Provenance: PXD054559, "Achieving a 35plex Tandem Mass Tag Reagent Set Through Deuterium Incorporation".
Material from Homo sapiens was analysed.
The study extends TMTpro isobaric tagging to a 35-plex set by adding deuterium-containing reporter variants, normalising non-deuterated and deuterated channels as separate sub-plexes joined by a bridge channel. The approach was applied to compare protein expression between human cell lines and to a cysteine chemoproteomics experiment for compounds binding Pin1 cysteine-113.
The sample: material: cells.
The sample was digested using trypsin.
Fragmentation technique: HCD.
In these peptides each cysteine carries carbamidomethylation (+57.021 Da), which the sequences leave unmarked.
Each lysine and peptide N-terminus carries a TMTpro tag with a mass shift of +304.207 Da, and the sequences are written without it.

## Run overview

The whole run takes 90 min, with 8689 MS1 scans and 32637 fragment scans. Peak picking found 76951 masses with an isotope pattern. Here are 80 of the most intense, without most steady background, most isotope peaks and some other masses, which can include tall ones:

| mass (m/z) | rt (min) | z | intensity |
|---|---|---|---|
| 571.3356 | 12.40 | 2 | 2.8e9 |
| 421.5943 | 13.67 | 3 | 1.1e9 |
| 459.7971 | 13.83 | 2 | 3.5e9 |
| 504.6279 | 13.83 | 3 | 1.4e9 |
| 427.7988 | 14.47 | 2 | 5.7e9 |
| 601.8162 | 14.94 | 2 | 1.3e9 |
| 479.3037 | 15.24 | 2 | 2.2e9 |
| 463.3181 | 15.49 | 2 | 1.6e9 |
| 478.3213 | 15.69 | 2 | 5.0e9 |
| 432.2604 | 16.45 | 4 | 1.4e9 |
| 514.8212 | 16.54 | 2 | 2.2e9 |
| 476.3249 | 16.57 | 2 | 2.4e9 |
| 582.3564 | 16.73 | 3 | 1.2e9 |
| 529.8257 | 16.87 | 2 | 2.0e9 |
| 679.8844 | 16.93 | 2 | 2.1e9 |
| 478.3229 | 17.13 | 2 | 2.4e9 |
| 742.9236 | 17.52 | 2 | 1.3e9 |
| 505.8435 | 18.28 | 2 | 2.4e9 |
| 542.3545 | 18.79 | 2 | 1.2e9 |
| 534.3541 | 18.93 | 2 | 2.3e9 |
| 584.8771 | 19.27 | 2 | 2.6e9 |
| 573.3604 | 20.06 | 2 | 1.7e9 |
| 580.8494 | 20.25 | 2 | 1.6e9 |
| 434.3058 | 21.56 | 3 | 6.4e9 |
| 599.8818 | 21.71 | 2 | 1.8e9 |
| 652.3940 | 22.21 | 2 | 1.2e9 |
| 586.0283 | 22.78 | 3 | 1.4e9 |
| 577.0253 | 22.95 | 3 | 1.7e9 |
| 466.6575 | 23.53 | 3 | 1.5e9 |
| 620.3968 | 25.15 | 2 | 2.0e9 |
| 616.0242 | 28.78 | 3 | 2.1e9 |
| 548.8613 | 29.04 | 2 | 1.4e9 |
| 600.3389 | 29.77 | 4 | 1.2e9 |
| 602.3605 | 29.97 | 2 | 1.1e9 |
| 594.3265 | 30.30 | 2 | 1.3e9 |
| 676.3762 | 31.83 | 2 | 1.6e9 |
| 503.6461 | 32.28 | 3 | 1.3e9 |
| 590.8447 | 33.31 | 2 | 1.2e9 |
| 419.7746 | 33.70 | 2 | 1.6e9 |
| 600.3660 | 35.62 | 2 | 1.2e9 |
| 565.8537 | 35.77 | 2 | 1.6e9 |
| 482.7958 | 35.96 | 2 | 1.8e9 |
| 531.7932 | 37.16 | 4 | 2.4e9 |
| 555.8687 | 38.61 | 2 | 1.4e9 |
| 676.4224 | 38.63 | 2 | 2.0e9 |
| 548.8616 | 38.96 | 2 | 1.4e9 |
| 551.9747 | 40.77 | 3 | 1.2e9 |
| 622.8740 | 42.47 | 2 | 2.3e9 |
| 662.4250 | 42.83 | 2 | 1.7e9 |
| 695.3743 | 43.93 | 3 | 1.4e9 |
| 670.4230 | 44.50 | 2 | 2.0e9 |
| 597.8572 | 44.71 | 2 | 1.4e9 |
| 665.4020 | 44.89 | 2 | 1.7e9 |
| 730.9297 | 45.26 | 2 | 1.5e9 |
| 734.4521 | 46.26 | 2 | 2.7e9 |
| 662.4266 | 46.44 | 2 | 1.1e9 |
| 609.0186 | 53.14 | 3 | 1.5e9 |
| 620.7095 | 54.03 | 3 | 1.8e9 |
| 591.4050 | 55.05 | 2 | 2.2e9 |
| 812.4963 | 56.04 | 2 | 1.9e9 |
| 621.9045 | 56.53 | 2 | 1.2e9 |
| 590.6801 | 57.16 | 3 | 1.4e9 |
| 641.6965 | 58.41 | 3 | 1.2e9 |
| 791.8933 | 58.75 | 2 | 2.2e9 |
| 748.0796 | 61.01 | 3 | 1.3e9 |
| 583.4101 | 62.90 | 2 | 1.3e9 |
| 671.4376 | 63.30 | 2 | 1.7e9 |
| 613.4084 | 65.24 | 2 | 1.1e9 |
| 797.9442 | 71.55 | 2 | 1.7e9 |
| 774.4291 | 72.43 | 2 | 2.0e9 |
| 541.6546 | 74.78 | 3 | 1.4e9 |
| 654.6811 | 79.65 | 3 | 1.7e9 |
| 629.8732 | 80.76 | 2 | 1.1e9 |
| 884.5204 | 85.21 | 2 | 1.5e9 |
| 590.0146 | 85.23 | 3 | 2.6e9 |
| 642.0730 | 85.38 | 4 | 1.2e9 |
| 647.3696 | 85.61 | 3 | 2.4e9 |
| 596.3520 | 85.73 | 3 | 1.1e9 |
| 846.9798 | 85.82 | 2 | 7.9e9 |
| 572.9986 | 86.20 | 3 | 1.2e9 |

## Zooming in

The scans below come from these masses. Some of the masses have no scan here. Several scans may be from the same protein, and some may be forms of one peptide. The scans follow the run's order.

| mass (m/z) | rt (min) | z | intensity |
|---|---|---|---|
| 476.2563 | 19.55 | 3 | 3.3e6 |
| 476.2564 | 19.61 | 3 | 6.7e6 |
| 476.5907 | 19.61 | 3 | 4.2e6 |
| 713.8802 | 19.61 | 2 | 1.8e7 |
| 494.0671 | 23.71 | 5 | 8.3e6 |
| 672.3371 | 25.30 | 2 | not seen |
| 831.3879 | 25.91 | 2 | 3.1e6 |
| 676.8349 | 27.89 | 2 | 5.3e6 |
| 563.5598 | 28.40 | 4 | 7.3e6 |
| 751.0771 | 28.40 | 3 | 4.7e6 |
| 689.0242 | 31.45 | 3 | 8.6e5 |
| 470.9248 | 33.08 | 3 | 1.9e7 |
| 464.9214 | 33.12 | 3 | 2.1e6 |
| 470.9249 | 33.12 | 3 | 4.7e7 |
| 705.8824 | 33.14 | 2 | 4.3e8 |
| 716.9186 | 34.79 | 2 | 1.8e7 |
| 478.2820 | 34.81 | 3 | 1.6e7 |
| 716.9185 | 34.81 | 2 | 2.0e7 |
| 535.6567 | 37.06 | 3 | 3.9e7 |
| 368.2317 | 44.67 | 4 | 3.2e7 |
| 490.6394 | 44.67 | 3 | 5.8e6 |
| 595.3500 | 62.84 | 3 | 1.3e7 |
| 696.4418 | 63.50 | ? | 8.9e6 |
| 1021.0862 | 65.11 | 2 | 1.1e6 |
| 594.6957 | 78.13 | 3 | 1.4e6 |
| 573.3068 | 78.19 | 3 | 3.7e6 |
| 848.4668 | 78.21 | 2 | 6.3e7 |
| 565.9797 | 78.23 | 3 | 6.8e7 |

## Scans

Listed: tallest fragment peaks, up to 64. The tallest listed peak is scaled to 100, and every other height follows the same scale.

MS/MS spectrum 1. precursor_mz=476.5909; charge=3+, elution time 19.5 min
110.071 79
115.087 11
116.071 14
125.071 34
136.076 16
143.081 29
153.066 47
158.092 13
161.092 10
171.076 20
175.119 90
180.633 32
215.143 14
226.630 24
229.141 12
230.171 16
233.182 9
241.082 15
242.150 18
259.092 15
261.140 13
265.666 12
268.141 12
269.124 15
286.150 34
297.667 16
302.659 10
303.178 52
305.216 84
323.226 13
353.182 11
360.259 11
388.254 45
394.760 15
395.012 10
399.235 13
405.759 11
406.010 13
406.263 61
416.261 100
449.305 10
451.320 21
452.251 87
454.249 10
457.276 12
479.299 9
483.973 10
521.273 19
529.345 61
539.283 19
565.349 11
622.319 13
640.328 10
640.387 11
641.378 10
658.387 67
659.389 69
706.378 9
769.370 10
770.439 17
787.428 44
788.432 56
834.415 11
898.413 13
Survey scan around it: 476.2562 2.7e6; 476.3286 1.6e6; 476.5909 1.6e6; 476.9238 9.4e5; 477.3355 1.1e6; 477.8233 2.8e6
Assignment: M[Oxidation]STEEIIQR picked at isotope +1 (prob. 99%)
Protein: 26S proteasome regulatory subunit 6A (PSMC3, P17980)
Assignments: 158.09 -> y1-NH3, 175.12 -> y1, 286.15 -> y2-NH3, 303.18 -> y2, 305.22 -> cleaved tag, 399.24 -> y3-NH3, 416.26 -> y3, 452.25 -> b1, 521.27 -> b2-H2O, 529.35 -> y4, 539.28 -> b2, 622.32 -> b3-H2O, 640.33 -> b3, 658.39 -> y5, 659.39 -> y5 isotope, 769.37 -> b4, 787.43 -> y6, 788.43 -> y6 isotope, 834.42 -> b5-CH4SO, 898.41 -> b5

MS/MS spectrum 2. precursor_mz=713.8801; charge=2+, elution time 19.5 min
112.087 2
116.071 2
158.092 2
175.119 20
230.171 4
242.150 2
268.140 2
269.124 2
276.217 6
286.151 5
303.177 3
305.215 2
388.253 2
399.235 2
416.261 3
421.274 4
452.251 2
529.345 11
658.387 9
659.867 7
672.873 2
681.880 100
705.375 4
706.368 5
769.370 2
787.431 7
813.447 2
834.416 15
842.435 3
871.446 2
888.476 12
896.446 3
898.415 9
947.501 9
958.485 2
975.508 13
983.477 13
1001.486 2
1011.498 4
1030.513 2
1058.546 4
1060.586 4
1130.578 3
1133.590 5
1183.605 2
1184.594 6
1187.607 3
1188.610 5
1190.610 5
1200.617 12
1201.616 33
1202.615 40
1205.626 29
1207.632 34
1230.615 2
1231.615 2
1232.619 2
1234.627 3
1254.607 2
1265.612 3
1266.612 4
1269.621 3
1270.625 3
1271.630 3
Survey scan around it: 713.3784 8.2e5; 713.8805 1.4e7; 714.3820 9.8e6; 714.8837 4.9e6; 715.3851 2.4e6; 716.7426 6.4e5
Assignment: M[Oxidation]STEEIIQR (prob. 99%)
Protein: 26S proteasome regulatory subunit 6A (PSMC3, P17980)
Assignments: 112.09 -> imm R-NH3, 158.09 -> y1-NH3, 175.12 -> y1, 286.15 -> y2-NH3, 303.18 -> y2, 305.22 -> cleaved tag, 399.24 -> y3-NH3, 416.26 -> y3, 452.25 -> b1, 529.35 -> y4, 658.39 -> y5, 681.88 -> p-CH4SO^2, 705.38 -> b4-CH4SO, 769.37 -> b4, 787.43 -> y6, 834.42 -> b5-CH4SO, 871.45 -> y7-NH3, 888.48 -> y7, 898.42 -> b5, 947.50 -> b6-CH4SO, 958.49 -> y8-NH3, 975.51 -> y8, 1011.50 -> b6, 1060.59 -> b7-CH4SO, 1234.63 -> b8-H2O

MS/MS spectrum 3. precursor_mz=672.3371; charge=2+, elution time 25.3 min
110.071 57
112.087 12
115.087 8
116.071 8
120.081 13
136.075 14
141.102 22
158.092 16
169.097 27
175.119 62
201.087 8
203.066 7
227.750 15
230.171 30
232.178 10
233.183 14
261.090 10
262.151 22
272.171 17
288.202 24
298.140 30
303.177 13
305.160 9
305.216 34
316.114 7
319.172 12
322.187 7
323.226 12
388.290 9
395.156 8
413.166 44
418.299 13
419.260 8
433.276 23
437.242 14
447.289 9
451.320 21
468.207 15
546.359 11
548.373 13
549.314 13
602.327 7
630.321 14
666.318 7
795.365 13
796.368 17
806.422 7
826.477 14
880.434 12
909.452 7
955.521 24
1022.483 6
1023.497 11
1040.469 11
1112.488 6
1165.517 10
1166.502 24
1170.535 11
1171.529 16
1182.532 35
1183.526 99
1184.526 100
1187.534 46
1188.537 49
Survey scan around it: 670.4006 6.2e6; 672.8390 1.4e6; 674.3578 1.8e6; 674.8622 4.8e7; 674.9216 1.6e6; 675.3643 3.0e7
Assignment: CGGSELNFR (prob. 90%)
Protein: WD repeat-containing protein 75 (WDR75, Q8IWA0)
Assignments: 112.09 -> imm R-NH3, 120.08 -> imm F, 158.09 -> y1-NH3, 175.12 -> y1, 305.16 -> y2-NH3, 305.22 -> cleaved tag, 322.19 -> y2, 549.31 -> y4, 666.32 -> b4, 795.37 -> b5, 1022.48 -> b7

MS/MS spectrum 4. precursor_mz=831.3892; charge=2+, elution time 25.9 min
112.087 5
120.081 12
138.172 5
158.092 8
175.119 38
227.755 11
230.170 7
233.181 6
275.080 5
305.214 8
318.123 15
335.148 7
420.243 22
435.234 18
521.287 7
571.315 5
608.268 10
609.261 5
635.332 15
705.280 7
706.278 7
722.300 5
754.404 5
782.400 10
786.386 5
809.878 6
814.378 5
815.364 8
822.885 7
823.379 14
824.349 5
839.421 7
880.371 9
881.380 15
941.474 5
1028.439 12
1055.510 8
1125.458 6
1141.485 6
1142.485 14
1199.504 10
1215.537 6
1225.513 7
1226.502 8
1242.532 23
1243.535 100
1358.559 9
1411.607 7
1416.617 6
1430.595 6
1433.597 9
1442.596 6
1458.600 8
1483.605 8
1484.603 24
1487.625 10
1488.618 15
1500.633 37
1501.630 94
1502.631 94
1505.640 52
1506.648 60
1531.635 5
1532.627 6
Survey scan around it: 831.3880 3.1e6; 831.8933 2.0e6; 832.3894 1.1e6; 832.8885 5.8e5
Assignment: DTNFGTNCICR (prob. 99%)
Protein: Protein BUD31 homolog (BUD31, P41223)
Assignments: 112.09 -> imm R-NH3, 120.08 -> imm F, 158.09 -> y1-NH3, 175.12 -> y1, 305.21 -> cleaved tag, 318.12 -> y2-NH3, 335.15 -> y2, 420.24 -> b1, 521.29 -> b2, 608.27 -> y4, 635.33 -> b3, 705.28 -> y5-NH3, 722.30 -> y5, 754.40 -> a4, 782.40 -> b4, 839.42 -> b5, 880.37 -> y7, 1141.49 -> y9, 1225.51 -> y10-NH3, 1242.53 -> y10

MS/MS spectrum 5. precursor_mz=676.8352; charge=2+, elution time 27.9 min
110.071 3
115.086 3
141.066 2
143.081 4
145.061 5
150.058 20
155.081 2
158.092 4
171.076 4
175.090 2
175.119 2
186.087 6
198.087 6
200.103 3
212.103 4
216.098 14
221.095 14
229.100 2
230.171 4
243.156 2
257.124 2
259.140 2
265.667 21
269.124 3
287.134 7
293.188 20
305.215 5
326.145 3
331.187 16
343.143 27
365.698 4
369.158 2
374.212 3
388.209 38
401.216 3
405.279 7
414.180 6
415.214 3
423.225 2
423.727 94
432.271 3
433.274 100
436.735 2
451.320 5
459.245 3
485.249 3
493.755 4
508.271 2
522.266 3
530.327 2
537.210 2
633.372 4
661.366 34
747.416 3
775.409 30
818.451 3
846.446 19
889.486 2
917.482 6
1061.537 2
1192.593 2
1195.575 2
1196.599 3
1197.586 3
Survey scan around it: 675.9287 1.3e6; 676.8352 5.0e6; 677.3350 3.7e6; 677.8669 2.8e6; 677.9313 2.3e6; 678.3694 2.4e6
Assignment: QPMNAASGAAM (prob. 99%)
Protein: Amino acid transporter heavy chain SLC3A2 (SLC3A2, P08195)
Assignments: 150.06 -> y1, 198.09 -> internal ASG-H2O, 200.10 -> internal GAA, 216.10 -> internal ASG, 221.10 -> y2, 257.12 -> internal NAA, 287.13 -> internal AASG, 305.22 -> cleaved tag, 343.14 -> internal PMN, 405.28 -> a1, 414.18 -> internal PMNA, 433.27 -> b1, 530.33 -> b2, 633.37 -> a3, 661.37 -> b3, 747.42 -> a4, 775.41 -> b4, 818.45 -> a5, 846.45 -> b5, 889.49 -> a6, 917.48 -> b6, 1061.54 -> b8

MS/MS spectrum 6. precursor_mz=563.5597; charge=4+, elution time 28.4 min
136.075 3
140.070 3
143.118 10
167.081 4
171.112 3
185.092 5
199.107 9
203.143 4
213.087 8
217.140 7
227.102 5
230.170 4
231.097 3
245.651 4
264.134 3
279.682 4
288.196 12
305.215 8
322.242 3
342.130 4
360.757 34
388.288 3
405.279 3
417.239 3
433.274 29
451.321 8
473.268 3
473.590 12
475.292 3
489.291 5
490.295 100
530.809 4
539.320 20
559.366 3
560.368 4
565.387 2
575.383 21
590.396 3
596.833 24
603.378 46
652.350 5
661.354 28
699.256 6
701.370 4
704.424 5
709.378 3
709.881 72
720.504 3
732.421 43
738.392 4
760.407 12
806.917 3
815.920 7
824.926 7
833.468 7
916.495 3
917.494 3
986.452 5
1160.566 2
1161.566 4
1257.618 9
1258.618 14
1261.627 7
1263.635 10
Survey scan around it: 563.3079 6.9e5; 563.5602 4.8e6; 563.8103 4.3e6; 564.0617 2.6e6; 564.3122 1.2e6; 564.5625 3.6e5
Assignment: QGIETPEDQNDLRK (prob. 99%)
Protein: Isoform 5 of Splicing factor 1 (SF1, Q15637-5) (or a close relative)
Assignments: 143.12 -> internal GI-CO, 171.11 -> internal GI, 199.11 -> internal TP, 203.14 -> y2^3, 213.09 -> internal ET-H2O, 227.10 -> internal PE, 231.10 -> internal ET, 305.22 -> cleaved tag, 342.13 -> internal PED, 360.76 -> y3^2, 405.28 -> a1, 433.27 -> b1, 451.32 -> y1, 473.27 -> b2-NH3, 473.59 -> y9^3, 475.29 -> y5^2, 490.30 -> b2, 530.81 -> y6-NH3^2, 539.32 -> y6^2, 575.38 -> a3, 590.40 -> y2-NH3, 596.83 -> y7^2, 603.38 -> b3, 652.35 -> y8-H2O^2, 661.35 -> y8^2, 699.26 -> internal PEDQND, 701.37 -> y9-NH3^2, 704.42 -> a4, 709.88 -> y9^2, 720.50 -> y3, 732.42 -> b4, 760.41 -> y10^2, 815.92 -> y11-H2O^2, 824.93 -> y11^2, 833.47 -> b5

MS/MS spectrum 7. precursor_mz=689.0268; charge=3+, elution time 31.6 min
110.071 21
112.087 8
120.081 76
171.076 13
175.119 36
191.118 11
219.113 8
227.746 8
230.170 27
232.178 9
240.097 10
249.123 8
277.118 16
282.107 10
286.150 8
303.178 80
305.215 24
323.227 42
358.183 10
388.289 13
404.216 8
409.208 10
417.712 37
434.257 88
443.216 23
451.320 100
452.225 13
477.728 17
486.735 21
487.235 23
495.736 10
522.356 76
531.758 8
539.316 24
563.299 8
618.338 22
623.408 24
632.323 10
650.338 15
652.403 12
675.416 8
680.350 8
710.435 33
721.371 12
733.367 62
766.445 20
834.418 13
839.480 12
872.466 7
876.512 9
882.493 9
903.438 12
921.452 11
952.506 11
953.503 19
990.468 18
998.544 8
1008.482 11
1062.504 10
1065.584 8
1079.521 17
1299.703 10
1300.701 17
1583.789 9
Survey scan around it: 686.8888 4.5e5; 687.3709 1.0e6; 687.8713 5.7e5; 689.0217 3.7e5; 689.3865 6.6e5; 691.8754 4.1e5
Assignment: EPSDTSSAFESTAK (prob. 99%)
Protein: Nuclear receptor coactivator 7 (NCOA7, Q8NI08)
Assignments: 120.08 -> imm F, 191.12 -> internal AF-CO, 219.11 -> internal AF, 249.12 -> internal FE-CO, 277.12 -> internal FE, 305.22 -> cleaved tag, 434.26 -> b1, 451.32 -> y1, 522.36 -> y2, 618.34 -> b3, 623.41 -> y3, 710.44 -> y4, 733.37 -> b4, 834.42 -> b5, 839.48 -> y5, 903.44 -> b6-H2O, 921.45 -> b6, 990.47 -> b7-H2O, 1008.48 -> b7, 1079.52 -> b8

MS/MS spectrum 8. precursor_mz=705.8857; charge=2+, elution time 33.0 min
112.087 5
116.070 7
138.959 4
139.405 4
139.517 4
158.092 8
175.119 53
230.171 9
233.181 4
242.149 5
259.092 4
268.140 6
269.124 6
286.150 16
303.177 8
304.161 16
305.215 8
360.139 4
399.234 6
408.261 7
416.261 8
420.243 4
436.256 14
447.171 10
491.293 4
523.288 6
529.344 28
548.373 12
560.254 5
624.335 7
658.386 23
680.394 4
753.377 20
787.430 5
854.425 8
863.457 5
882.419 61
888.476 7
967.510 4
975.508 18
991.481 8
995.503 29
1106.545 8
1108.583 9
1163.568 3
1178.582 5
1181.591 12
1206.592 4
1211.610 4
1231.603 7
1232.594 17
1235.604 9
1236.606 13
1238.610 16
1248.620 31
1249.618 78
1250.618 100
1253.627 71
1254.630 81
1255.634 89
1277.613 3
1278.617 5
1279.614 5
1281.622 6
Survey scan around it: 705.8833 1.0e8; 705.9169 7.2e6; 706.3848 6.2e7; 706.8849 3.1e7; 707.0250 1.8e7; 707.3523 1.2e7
Compared with scan 2, this peptide measures about 15.99 Da lighter. Shared peaks include that scan's y1, y2, y3, y4, y5, y6, y7 and y8. Shifted by that mass: that scan's b1 to 436.26, b4 to 753.38, b5 to 882.42, b6 to 995.50.
Assignment: MSTEEIIQR (prob. 99%)
Protein: 26S proteasome regulatory subunit 6A (PSMC3, P17980)
Assignments: 112.09 -> imm R-NH3, 158.09 -> y1-NH3, 175.12 -> y1, 286.15 -> y2-NH3, 303.18 -> y2, 305.22 -> cleaved tag, 360.14 -> internal TEE, 399.23 -> y3-NH3, 408.26 -> a1, 416.26 -> y3, 436.26 -> b1, 447.17 -> internal STEE, 523.29 -> b2, 529.34 -> y4, 624.34 -> b3, 658.39 -> y5, 753.38 -> b4, 787.43 -> y6, 854.43 -> a5, 882.42 -> b5, 888.48 -> y7, 967.51 -> a6, 975.51 -> y8, 995.50 -> b6, 1108.58 -> b7

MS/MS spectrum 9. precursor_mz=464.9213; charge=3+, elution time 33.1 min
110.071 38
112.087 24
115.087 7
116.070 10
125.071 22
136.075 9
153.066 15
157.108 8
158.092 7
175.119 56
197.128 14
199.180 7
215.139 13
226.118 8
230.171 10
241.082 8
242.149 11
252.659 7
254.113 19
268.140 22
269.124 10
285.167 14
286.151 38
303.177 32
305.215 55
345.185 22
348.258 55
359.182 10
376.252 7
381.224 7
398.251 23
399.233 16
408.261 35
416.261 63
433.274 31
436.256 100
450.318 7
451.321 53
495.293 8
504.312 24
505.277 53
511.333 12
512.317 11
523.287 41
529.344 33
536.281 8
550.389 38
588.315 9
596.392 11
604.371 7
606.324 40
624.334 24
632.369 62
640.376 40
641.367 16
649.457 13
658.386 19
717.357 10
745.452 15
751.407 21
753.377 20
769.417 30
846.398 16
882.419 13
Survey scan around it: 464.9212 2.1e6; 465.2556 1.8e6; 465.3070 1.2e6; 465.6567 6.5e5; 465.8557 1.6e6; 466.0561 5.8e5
Against scan 8, the neutral mass is about 18.01 Da lighter. Recurring here: that scan's b1, b2, b3, y1, y2, y3, y4 and y5. Moved by the same mass: that scan's y6 to 769.42.
Assignment: MSTE[Dehydrated]EIIQR (prob. 55%); alternatively MSTEE[Dehydrated]IIQR (prob. 25%)
The site of the modification is ambiguous.
Protein: 26S proteasome regulatory subunit 6A (PSMC3, P17980), if the peptide is right
Assignments, taking the likeliest candidate: 112.09 -> imm R-NH3, 157.11 -> y1-H2O, 158.09 -> y1-NH3, 175.12 -> y1, 241.08 -> internal E[Dehydrated]E, 242.15 -> internal IQ, 285.17 -> y2-H2O, 286.15 -> y2-NH3, 303.18 -> y2, 305.22 -> cleaved tag, 398.25 -> y3-H2O, 399.23 -> y3-NH3, 408.26 -> a1, 416.26 -> y3, 436.26 -> b1, 495.29 -> a2, 505.28 -> b2-H2O, 511.33 -> y4-H2O, 512.32 -> y4-NH3, 523.29 -> b2, 529.34 -> y4, 606.32 -> b3-H2O, 624.33 -> b3, 640.38 -> y5-H2O, 641.37 -> y5-NH3, 658.39 -> y5, 717.36 -> b4-H2O, 751.41 -> y6-H2O, 769.42 -> y6, 846.40 -> b5-H2O

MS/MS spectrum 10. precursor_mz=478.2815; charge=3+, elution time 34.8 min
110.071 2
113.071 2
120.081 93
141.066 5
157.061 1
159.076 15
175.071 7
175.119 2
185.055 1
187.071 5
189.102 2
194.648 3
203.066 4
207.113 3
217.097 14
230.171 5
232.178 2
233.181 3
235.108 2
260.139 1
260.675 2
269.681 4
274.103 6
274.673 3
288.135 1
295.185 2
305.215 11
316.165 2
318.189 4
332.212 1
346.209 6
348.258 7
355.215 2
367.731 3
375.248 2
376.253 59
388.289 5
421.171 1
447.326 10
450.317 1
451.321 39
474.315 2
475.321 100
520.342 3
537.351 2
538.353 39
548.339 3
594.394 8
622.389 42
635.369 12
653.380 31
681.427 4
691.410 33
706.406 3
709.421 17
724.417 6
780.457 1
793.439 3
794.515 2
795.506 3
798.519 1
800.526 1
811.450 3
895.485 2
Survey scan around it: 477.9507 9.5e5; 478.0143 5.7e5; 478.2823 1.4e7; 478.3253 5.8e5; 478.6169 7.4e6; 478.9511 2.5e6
Assignment: AVFSADSK (prob. 99%)
Protein: WD repeat-containing protein 75 (WDR75, Q8IWA0)
Assignments: 120.08 -> imm F, 141.07 -> internal SA-H2O, 159.08 -> internal SA, 175.07 -> internal DS-CO, 185.06 -> internal DS-H2O, 187.07 -> internal AD, 203.07 -> internal DS, 207.11 -> internal FS-CO, 217.10 -> internal FS-H2O, 235.11 -> internal FS, 260.68 -> y2-H2O^2, 269.68 -> y2^2, 274.10 -> internal SAD, 305.22 -> cleaved tag, 318.19 -> y3-H2O^2, 348.26 -> a1, 376.25 -> b1, 421.17 -> internal FSAD, 447.33 -> a2, 451.32 -> y1, 475.32 -> b2, 520.34 -> y2-H2O, 538.35 -> y2, 594.39 -> a3, 622.39 -> b3, 635.37 -> y3-H2O, 653.38 -> y3, 681.43 -> a4, 691.41 -> b4-H2O, 706.41 -> y4-H2O, 709.42 -> b4, 724.42 -> y4, 780.46 -> b5, 793.44 -> y5-H2O, 811.45 -> y5, 895.49 -> b6

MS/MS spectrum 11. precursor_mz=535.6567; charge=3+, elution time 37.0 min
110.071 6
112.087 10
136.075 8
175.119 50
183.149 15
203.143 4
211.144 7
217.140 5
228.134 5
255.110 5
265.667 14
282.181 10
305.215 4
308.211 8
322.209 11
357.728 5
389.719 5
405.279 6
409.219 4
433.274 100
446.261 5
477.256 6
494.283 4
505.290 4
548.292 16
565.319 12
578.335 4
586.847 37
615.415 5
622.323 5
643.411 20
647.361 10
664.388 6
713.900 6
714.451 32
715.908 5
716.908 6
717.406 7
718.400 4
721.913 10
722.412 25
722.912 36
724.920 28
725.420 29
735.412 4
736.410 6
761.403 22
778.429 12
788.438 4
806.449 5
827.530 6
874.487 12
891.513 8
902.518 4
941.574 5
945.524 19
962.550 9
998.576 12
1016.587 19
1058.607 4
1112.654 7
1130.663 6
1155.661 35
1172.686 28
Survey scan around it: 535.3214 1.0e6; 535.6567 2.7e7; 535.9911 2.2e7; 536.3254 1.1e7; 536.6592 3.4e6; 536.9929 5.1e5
Assignment: QPLALNVAYRR (prob. 99%)
Protein: Interleukin enhancer-binding factor 2 (ILF2, Q12905)
Assignments: 112.09 -> imm R-NH3, 136.08 -> imm Y, 175.12 -> y1, 183.15 -> internal PL-CO, 211.14 -> internal PL, 228.13 -> internal LN, 282.18 -> internal PLA, 305.22 -> cleaved tag, 389.72 -> y6^2, 405.28 -> a1, 433.27 -> b1, 446.26 -> y7^2, 477.26 -> y3-NH3, 494.28 -> y3, 548.29 -> y4-NH3, 565.32 -> y4, 578.34 -> y10-NH3^2, 586.85 -> y10^2, 615.42 -> a3, 643.41 -> b3, 647.36 -> y5-NH3, 664.39 -> y5, 714.45 -> b4, 761.40 -> y6-NH3, 778.43 -> y6, 827.53 -> b5, 874.49 -> y7-NH3, 891.51 -> y7, 941.57 -> b6, 945.52 -> y8-NH3, 962.55 -> y8, 1058.61 -> y9-NH3, 1155.66 -> y10-NH3, 1172.69 -> y10

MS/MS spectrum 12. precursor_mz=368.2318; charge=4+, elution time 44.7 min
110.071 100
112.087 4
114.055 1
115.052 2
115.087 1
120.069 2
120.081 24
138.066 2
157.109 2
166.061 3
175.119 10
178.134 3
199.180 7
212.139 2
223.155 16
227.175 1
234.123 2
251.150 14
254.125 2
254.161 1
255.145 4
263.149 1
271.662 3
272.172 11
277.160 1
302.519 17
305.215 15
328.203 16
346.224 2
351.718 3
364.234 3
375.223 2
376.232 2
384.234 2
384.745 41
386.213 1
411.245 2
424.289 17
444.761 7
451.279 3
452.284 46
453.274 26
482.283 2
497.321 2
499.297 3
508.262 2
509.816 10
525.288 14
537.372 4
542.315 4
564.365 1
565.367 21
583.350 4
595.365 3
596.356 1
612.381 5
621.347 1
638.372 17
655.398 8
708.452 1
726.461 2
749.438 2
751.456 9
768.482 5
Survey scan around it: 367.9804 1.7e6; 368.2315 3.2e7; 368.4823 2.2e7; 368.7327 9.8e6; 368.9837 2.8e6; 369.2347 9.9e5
Assignment: FLHLLNRPR (prob. 99%)
Protein: von Willebrand factor A domain-containing protein 8 (VWA8, A3KMH1)
Assignments: 110.07 -> imm H, 112.09 -> imm R-NH3, 120.08 -> imm F, 157.11 -> y1-H2O, 175.12 -> y1, 199.18 -> internal LL-CO, 223.16 -> internal LH-CO, 227.18 -> internal LL, 251.15 -> internal LH, 254.16 -> y2-H2O, 255.15 -> y2-NH3, 263.15 -> y4-NH3^2, 271.66 -> y4^2, 272.17 -> y2, 302.52 -> y7^3, 305.22 -> cleaved tag, 328.20 -> y5^2, 351.72 -> b3^2, 364.23 -> internal LHL, 376.23 -> y6-NH3^2, 384.23 -> internal LNR, 384.75 -> y6^2, 411.25 -> y3-NH3, 424.29 -> a1, 444.76 -> y7-NH3^2, 452.28 -> b1, 453.27 -> y7^2, 497.32 -> internal LLNR, 509.82 -> y8^2, 525.29 -> y4-NH3, 537.37 -> a2, 542.32 -> y4, 565.37 -> b2, 638.37 -> y5-NH3, 655.40 -> y5, 751.46 -> y6-NH3, 768.48 -> y6

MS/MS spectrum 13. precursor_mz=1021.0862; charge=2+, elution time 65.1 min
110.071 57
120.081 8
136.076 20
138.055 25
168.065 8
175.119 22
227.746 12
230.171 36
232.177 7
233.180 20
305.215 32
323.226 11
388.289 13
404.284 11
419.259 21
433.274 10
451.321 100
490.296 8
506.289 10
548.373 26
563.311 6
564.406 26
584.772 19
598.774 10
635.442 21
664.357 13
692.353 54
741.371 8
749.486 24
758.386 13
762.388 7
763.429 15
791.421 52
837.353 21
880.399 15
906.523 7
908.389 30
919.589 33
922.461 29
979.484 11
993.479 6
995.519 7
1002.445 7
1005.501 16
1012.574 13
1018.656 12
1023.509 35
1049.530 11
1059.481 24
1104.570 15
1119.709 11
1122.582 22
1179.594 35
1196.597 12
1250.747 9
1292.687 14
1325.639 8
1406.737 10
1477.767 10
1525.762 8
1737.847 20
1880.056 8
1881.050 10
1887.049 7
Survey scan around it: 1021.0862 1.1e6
Assignment: NSGEVMTVGINAIK (prob. 99%)
Protein: Protein SDA1 homolog (SDAD1, Q9NVU7)
Assignments: 305.22 -> cleaved tag, 419.26 -> b1, 451.32 -> y1, 506.29 -> b2, 563.31 -> b3, 564.41 -> y2, 635.44 -> y3, 664.36 -> a4, 692.35 -> b4, 749.49 -> y4, 763.43 -> a5, 791.42 -> b5, 919.59 -> y6, 922.46 -> b6, 995.52 -> a7, 1005.50 -> b7-H2O, 1012.57 -> p-NH3^2, 1018.66 -> y7, 1023.51 -> b7, 1104.57 -> b8-H2O, 1119.71 -> y8, 1122.58 -> b8, 1179.59 -> b9, 1250.75 -> y9, 1292.69 -> b10, 1406.74 -> b11, 1477.77 -> b12

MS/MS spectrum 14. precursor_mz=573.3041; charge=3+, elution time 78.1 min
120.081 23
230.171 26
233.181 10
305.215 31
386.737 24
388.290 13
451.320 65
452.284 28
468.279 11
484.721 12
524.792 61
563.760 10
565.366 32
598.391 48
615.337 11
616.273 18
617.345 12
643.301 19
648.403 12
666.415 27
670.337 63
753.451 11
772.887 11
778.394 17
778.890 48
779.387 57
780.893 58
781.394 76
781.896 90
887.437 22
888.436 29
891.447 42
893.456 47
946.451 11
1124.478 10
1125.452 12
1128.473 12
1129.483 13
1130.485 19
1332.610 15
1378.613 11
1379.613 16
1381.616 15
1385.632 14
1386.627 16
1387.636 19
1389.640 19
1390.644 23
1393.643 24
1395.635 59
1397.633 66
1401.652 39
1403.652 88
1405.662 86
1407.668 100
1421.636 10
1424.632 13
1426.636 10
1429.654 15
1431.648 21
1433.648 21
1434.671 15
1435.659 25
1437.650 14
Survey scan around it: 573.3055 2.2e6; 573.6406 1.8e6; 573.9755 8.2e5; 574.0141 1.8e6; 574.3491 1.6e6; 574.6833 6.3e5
Assignment: no confident match

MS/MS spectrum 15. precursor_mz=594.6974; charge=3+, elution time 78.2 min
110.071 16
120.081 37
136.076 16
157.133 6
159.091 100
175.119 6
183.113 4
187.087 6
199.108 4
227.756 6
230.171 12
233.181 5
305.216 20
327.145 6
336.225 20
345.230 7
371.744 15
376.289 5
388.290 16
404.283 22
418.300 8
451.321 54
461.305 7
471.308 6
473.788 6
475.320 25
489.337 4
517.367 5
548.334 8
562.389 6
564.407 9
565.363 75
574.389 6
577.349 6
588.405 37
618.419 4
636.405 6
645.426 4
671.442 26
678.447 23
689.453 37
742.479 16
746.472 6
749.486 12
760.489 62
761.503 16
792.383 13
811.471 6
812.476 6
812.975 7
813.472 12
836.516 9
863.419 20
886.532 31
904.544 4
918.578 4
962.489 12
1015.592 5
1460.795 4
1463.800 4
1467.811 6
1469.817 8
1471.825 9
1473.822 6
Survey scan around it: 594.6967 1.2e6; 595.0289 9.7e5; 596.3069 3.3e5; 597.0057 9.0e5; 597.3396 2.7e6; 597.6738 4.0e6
Assignment: VALTAWSAINK (prob. 99%)
Protein: NAD(P)H oxidoreductase RTN4IP1, mitochondrial (RTN4IP1, Q8WWV3)
Assignments: 159.09 -> imm W, 305.22 -> cleaved tag, 376.29 -> a1, 404.28 -> b1, 451.32 -> y1, 475.32 -> b2, 548.33 -> y2-NH3, 565.36 -> y2, 588.41 -> b3, 671.44 -> b4-H2O, 678.45 -> y3, 689.45 -> b4, 742.48 -> b5-H2O, 749.49 -> y4, 760.49 -> b5, 836.52 -> y5, 1015.59 -> b7-H2O

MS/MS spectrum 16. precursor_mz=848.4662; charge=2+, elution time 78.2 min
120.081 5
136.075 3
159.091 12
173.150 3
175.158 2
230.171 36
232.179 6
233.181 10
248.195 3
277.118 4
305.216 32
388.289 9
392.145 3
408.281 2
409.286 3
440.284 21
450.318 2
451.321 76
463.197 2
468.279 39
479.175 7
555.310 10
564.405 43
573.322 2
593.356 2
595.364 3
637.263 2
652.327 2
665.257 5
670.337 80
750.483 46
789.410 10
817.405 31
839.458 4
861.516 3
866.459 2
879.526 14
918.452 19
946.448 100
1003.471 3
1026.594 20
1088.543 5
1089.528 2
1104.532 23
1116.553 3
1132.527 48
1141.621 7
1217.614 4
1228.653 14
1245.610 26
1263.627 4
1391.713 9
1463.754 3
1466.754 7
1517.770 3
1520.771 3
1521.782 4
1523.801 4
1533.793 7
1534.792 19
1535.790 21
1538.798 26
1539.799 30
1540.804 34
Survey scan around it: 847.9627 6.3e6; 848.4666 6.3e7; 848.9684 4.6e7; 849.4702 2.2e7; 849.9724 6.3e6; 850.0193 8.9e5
Assignment: YSDFEWLK (prob. 99%)
Protein: Sorting nexin-12 (SNX12, Q9UMY4)
Assignments: 120.08 -> imm F, 136.08 -> imm Y, 159.09 -> imm W, 277.12 -> internal FE, 305.22 -> cleaved tag, 392.15 -> internal DFE, 440.28 -> a1, 451.32 -> y1, 463.20 -> internal FEW, 468.28 -> b1, 479.18 -> internal SDFE, 555.31 -> b2, 564.41 -> y2, 652.33 -> b3-H2O, 670.34 -> b3, 750.48 -> y3, 789.41 -> a4, 817.41 -> b4, 839.46 -> p-H2O^2, 861.52 -> y4-H2O, 879.53 -> y4, 918.45 -> a5, 946.45 -> b5, 1026.59 -> y5, 1104.53 -> a6, 1132.53 -> b6, 1141.62 -> y6, 1217.61 -> a7, 1228.65 -> y7, 1245.61 -> b7

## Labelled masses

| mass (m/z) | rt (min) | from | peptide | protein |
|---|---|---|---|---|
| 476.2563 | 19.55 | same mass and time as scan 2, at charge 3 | M[Oxidation]STEEIIQR | PSMC3 |
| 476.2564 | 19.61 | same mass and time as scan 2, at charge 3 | M[Oxidation]STEEIIQR | PSMC3 |
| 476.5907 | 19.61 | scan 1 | M[Oxidation]STEEIIQR picked at isotope +1 | PSMC3 |
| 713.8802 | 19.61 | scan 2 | M[Oxidation]STEEIIQR | PSMC3 |
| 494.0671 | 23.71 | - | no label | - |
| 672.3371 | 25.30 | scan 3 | CGGSELNFR | WDR75 |
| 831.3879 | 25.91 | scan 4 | DTNFGTNCICR | BUD31 |
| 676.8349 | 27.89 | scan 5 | QPMNAASGAAM | SLC3A2 |
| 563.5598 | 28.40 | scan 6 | QGIETPEDQNDLRK | SF1 (or a close relative) |
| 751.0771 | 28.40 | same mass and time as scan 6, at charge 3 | QGIETPEDQNDLRK | SF1 (or a close relative) |
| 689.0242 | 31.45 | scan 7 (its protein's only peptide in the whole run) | EPSDTSSAFESTAK | NCOA7 (rests on one peptide) |
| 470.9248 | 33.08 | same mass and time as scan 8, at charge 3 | MSTEEIIQR | PSMC3 |
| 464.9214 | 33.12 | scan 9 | MSTE[Dehydrated]EIIQR (uncertain) | PSMC3, if the peptide is right |
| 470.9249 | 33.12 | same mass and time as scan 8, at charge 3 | MSTEEIIQR | PSMC3 |
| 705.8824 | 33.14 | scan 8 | MSTEEIIQR | PSMC3 |
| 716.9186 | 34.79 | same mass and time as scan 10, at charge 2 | AVFSADSK | WDR75 |
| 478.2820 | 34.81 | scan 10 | AVFSADSK | WDR75 |
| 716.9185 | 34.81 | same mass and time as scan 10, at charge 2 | AVFSADSK | WDR75 |
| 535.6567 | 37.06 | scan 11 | QPLALNVAYRR | ILF2 |
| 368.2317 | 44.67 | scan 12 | FLHLLNRPR | VWA8 |
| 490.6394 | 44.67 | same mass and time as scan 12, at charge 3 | FLHLLNRPR | VWA8 |
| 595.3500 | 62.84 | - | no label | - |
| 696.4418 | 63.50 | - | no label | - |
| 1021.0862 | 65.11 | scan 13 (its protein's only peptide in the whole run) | NSGEVMTVGINAIK | SDAD1 (rests on one peptide) |
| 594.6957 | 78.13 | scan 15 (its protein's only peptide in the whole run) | VALTAWSAINK | RTN4IP1 (rests on one peptide) |
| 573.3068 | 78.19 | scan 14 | no label | - |
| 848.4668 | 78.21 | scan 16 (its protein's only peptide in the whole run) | YSDFEWLK | SNX12 (rests on one peptide) |
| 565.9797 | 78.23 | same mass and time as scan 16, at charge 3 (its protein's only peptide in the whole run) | YSDFEWLK | SNX12 (rests on one peptide) |

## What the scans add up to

- Scans 3 and 10: 2 peptides of WD repeat-containing protein 75 (WDR75, Q8IWA0). These scans cover residues 12-20 and 22-29 of its 830 residues.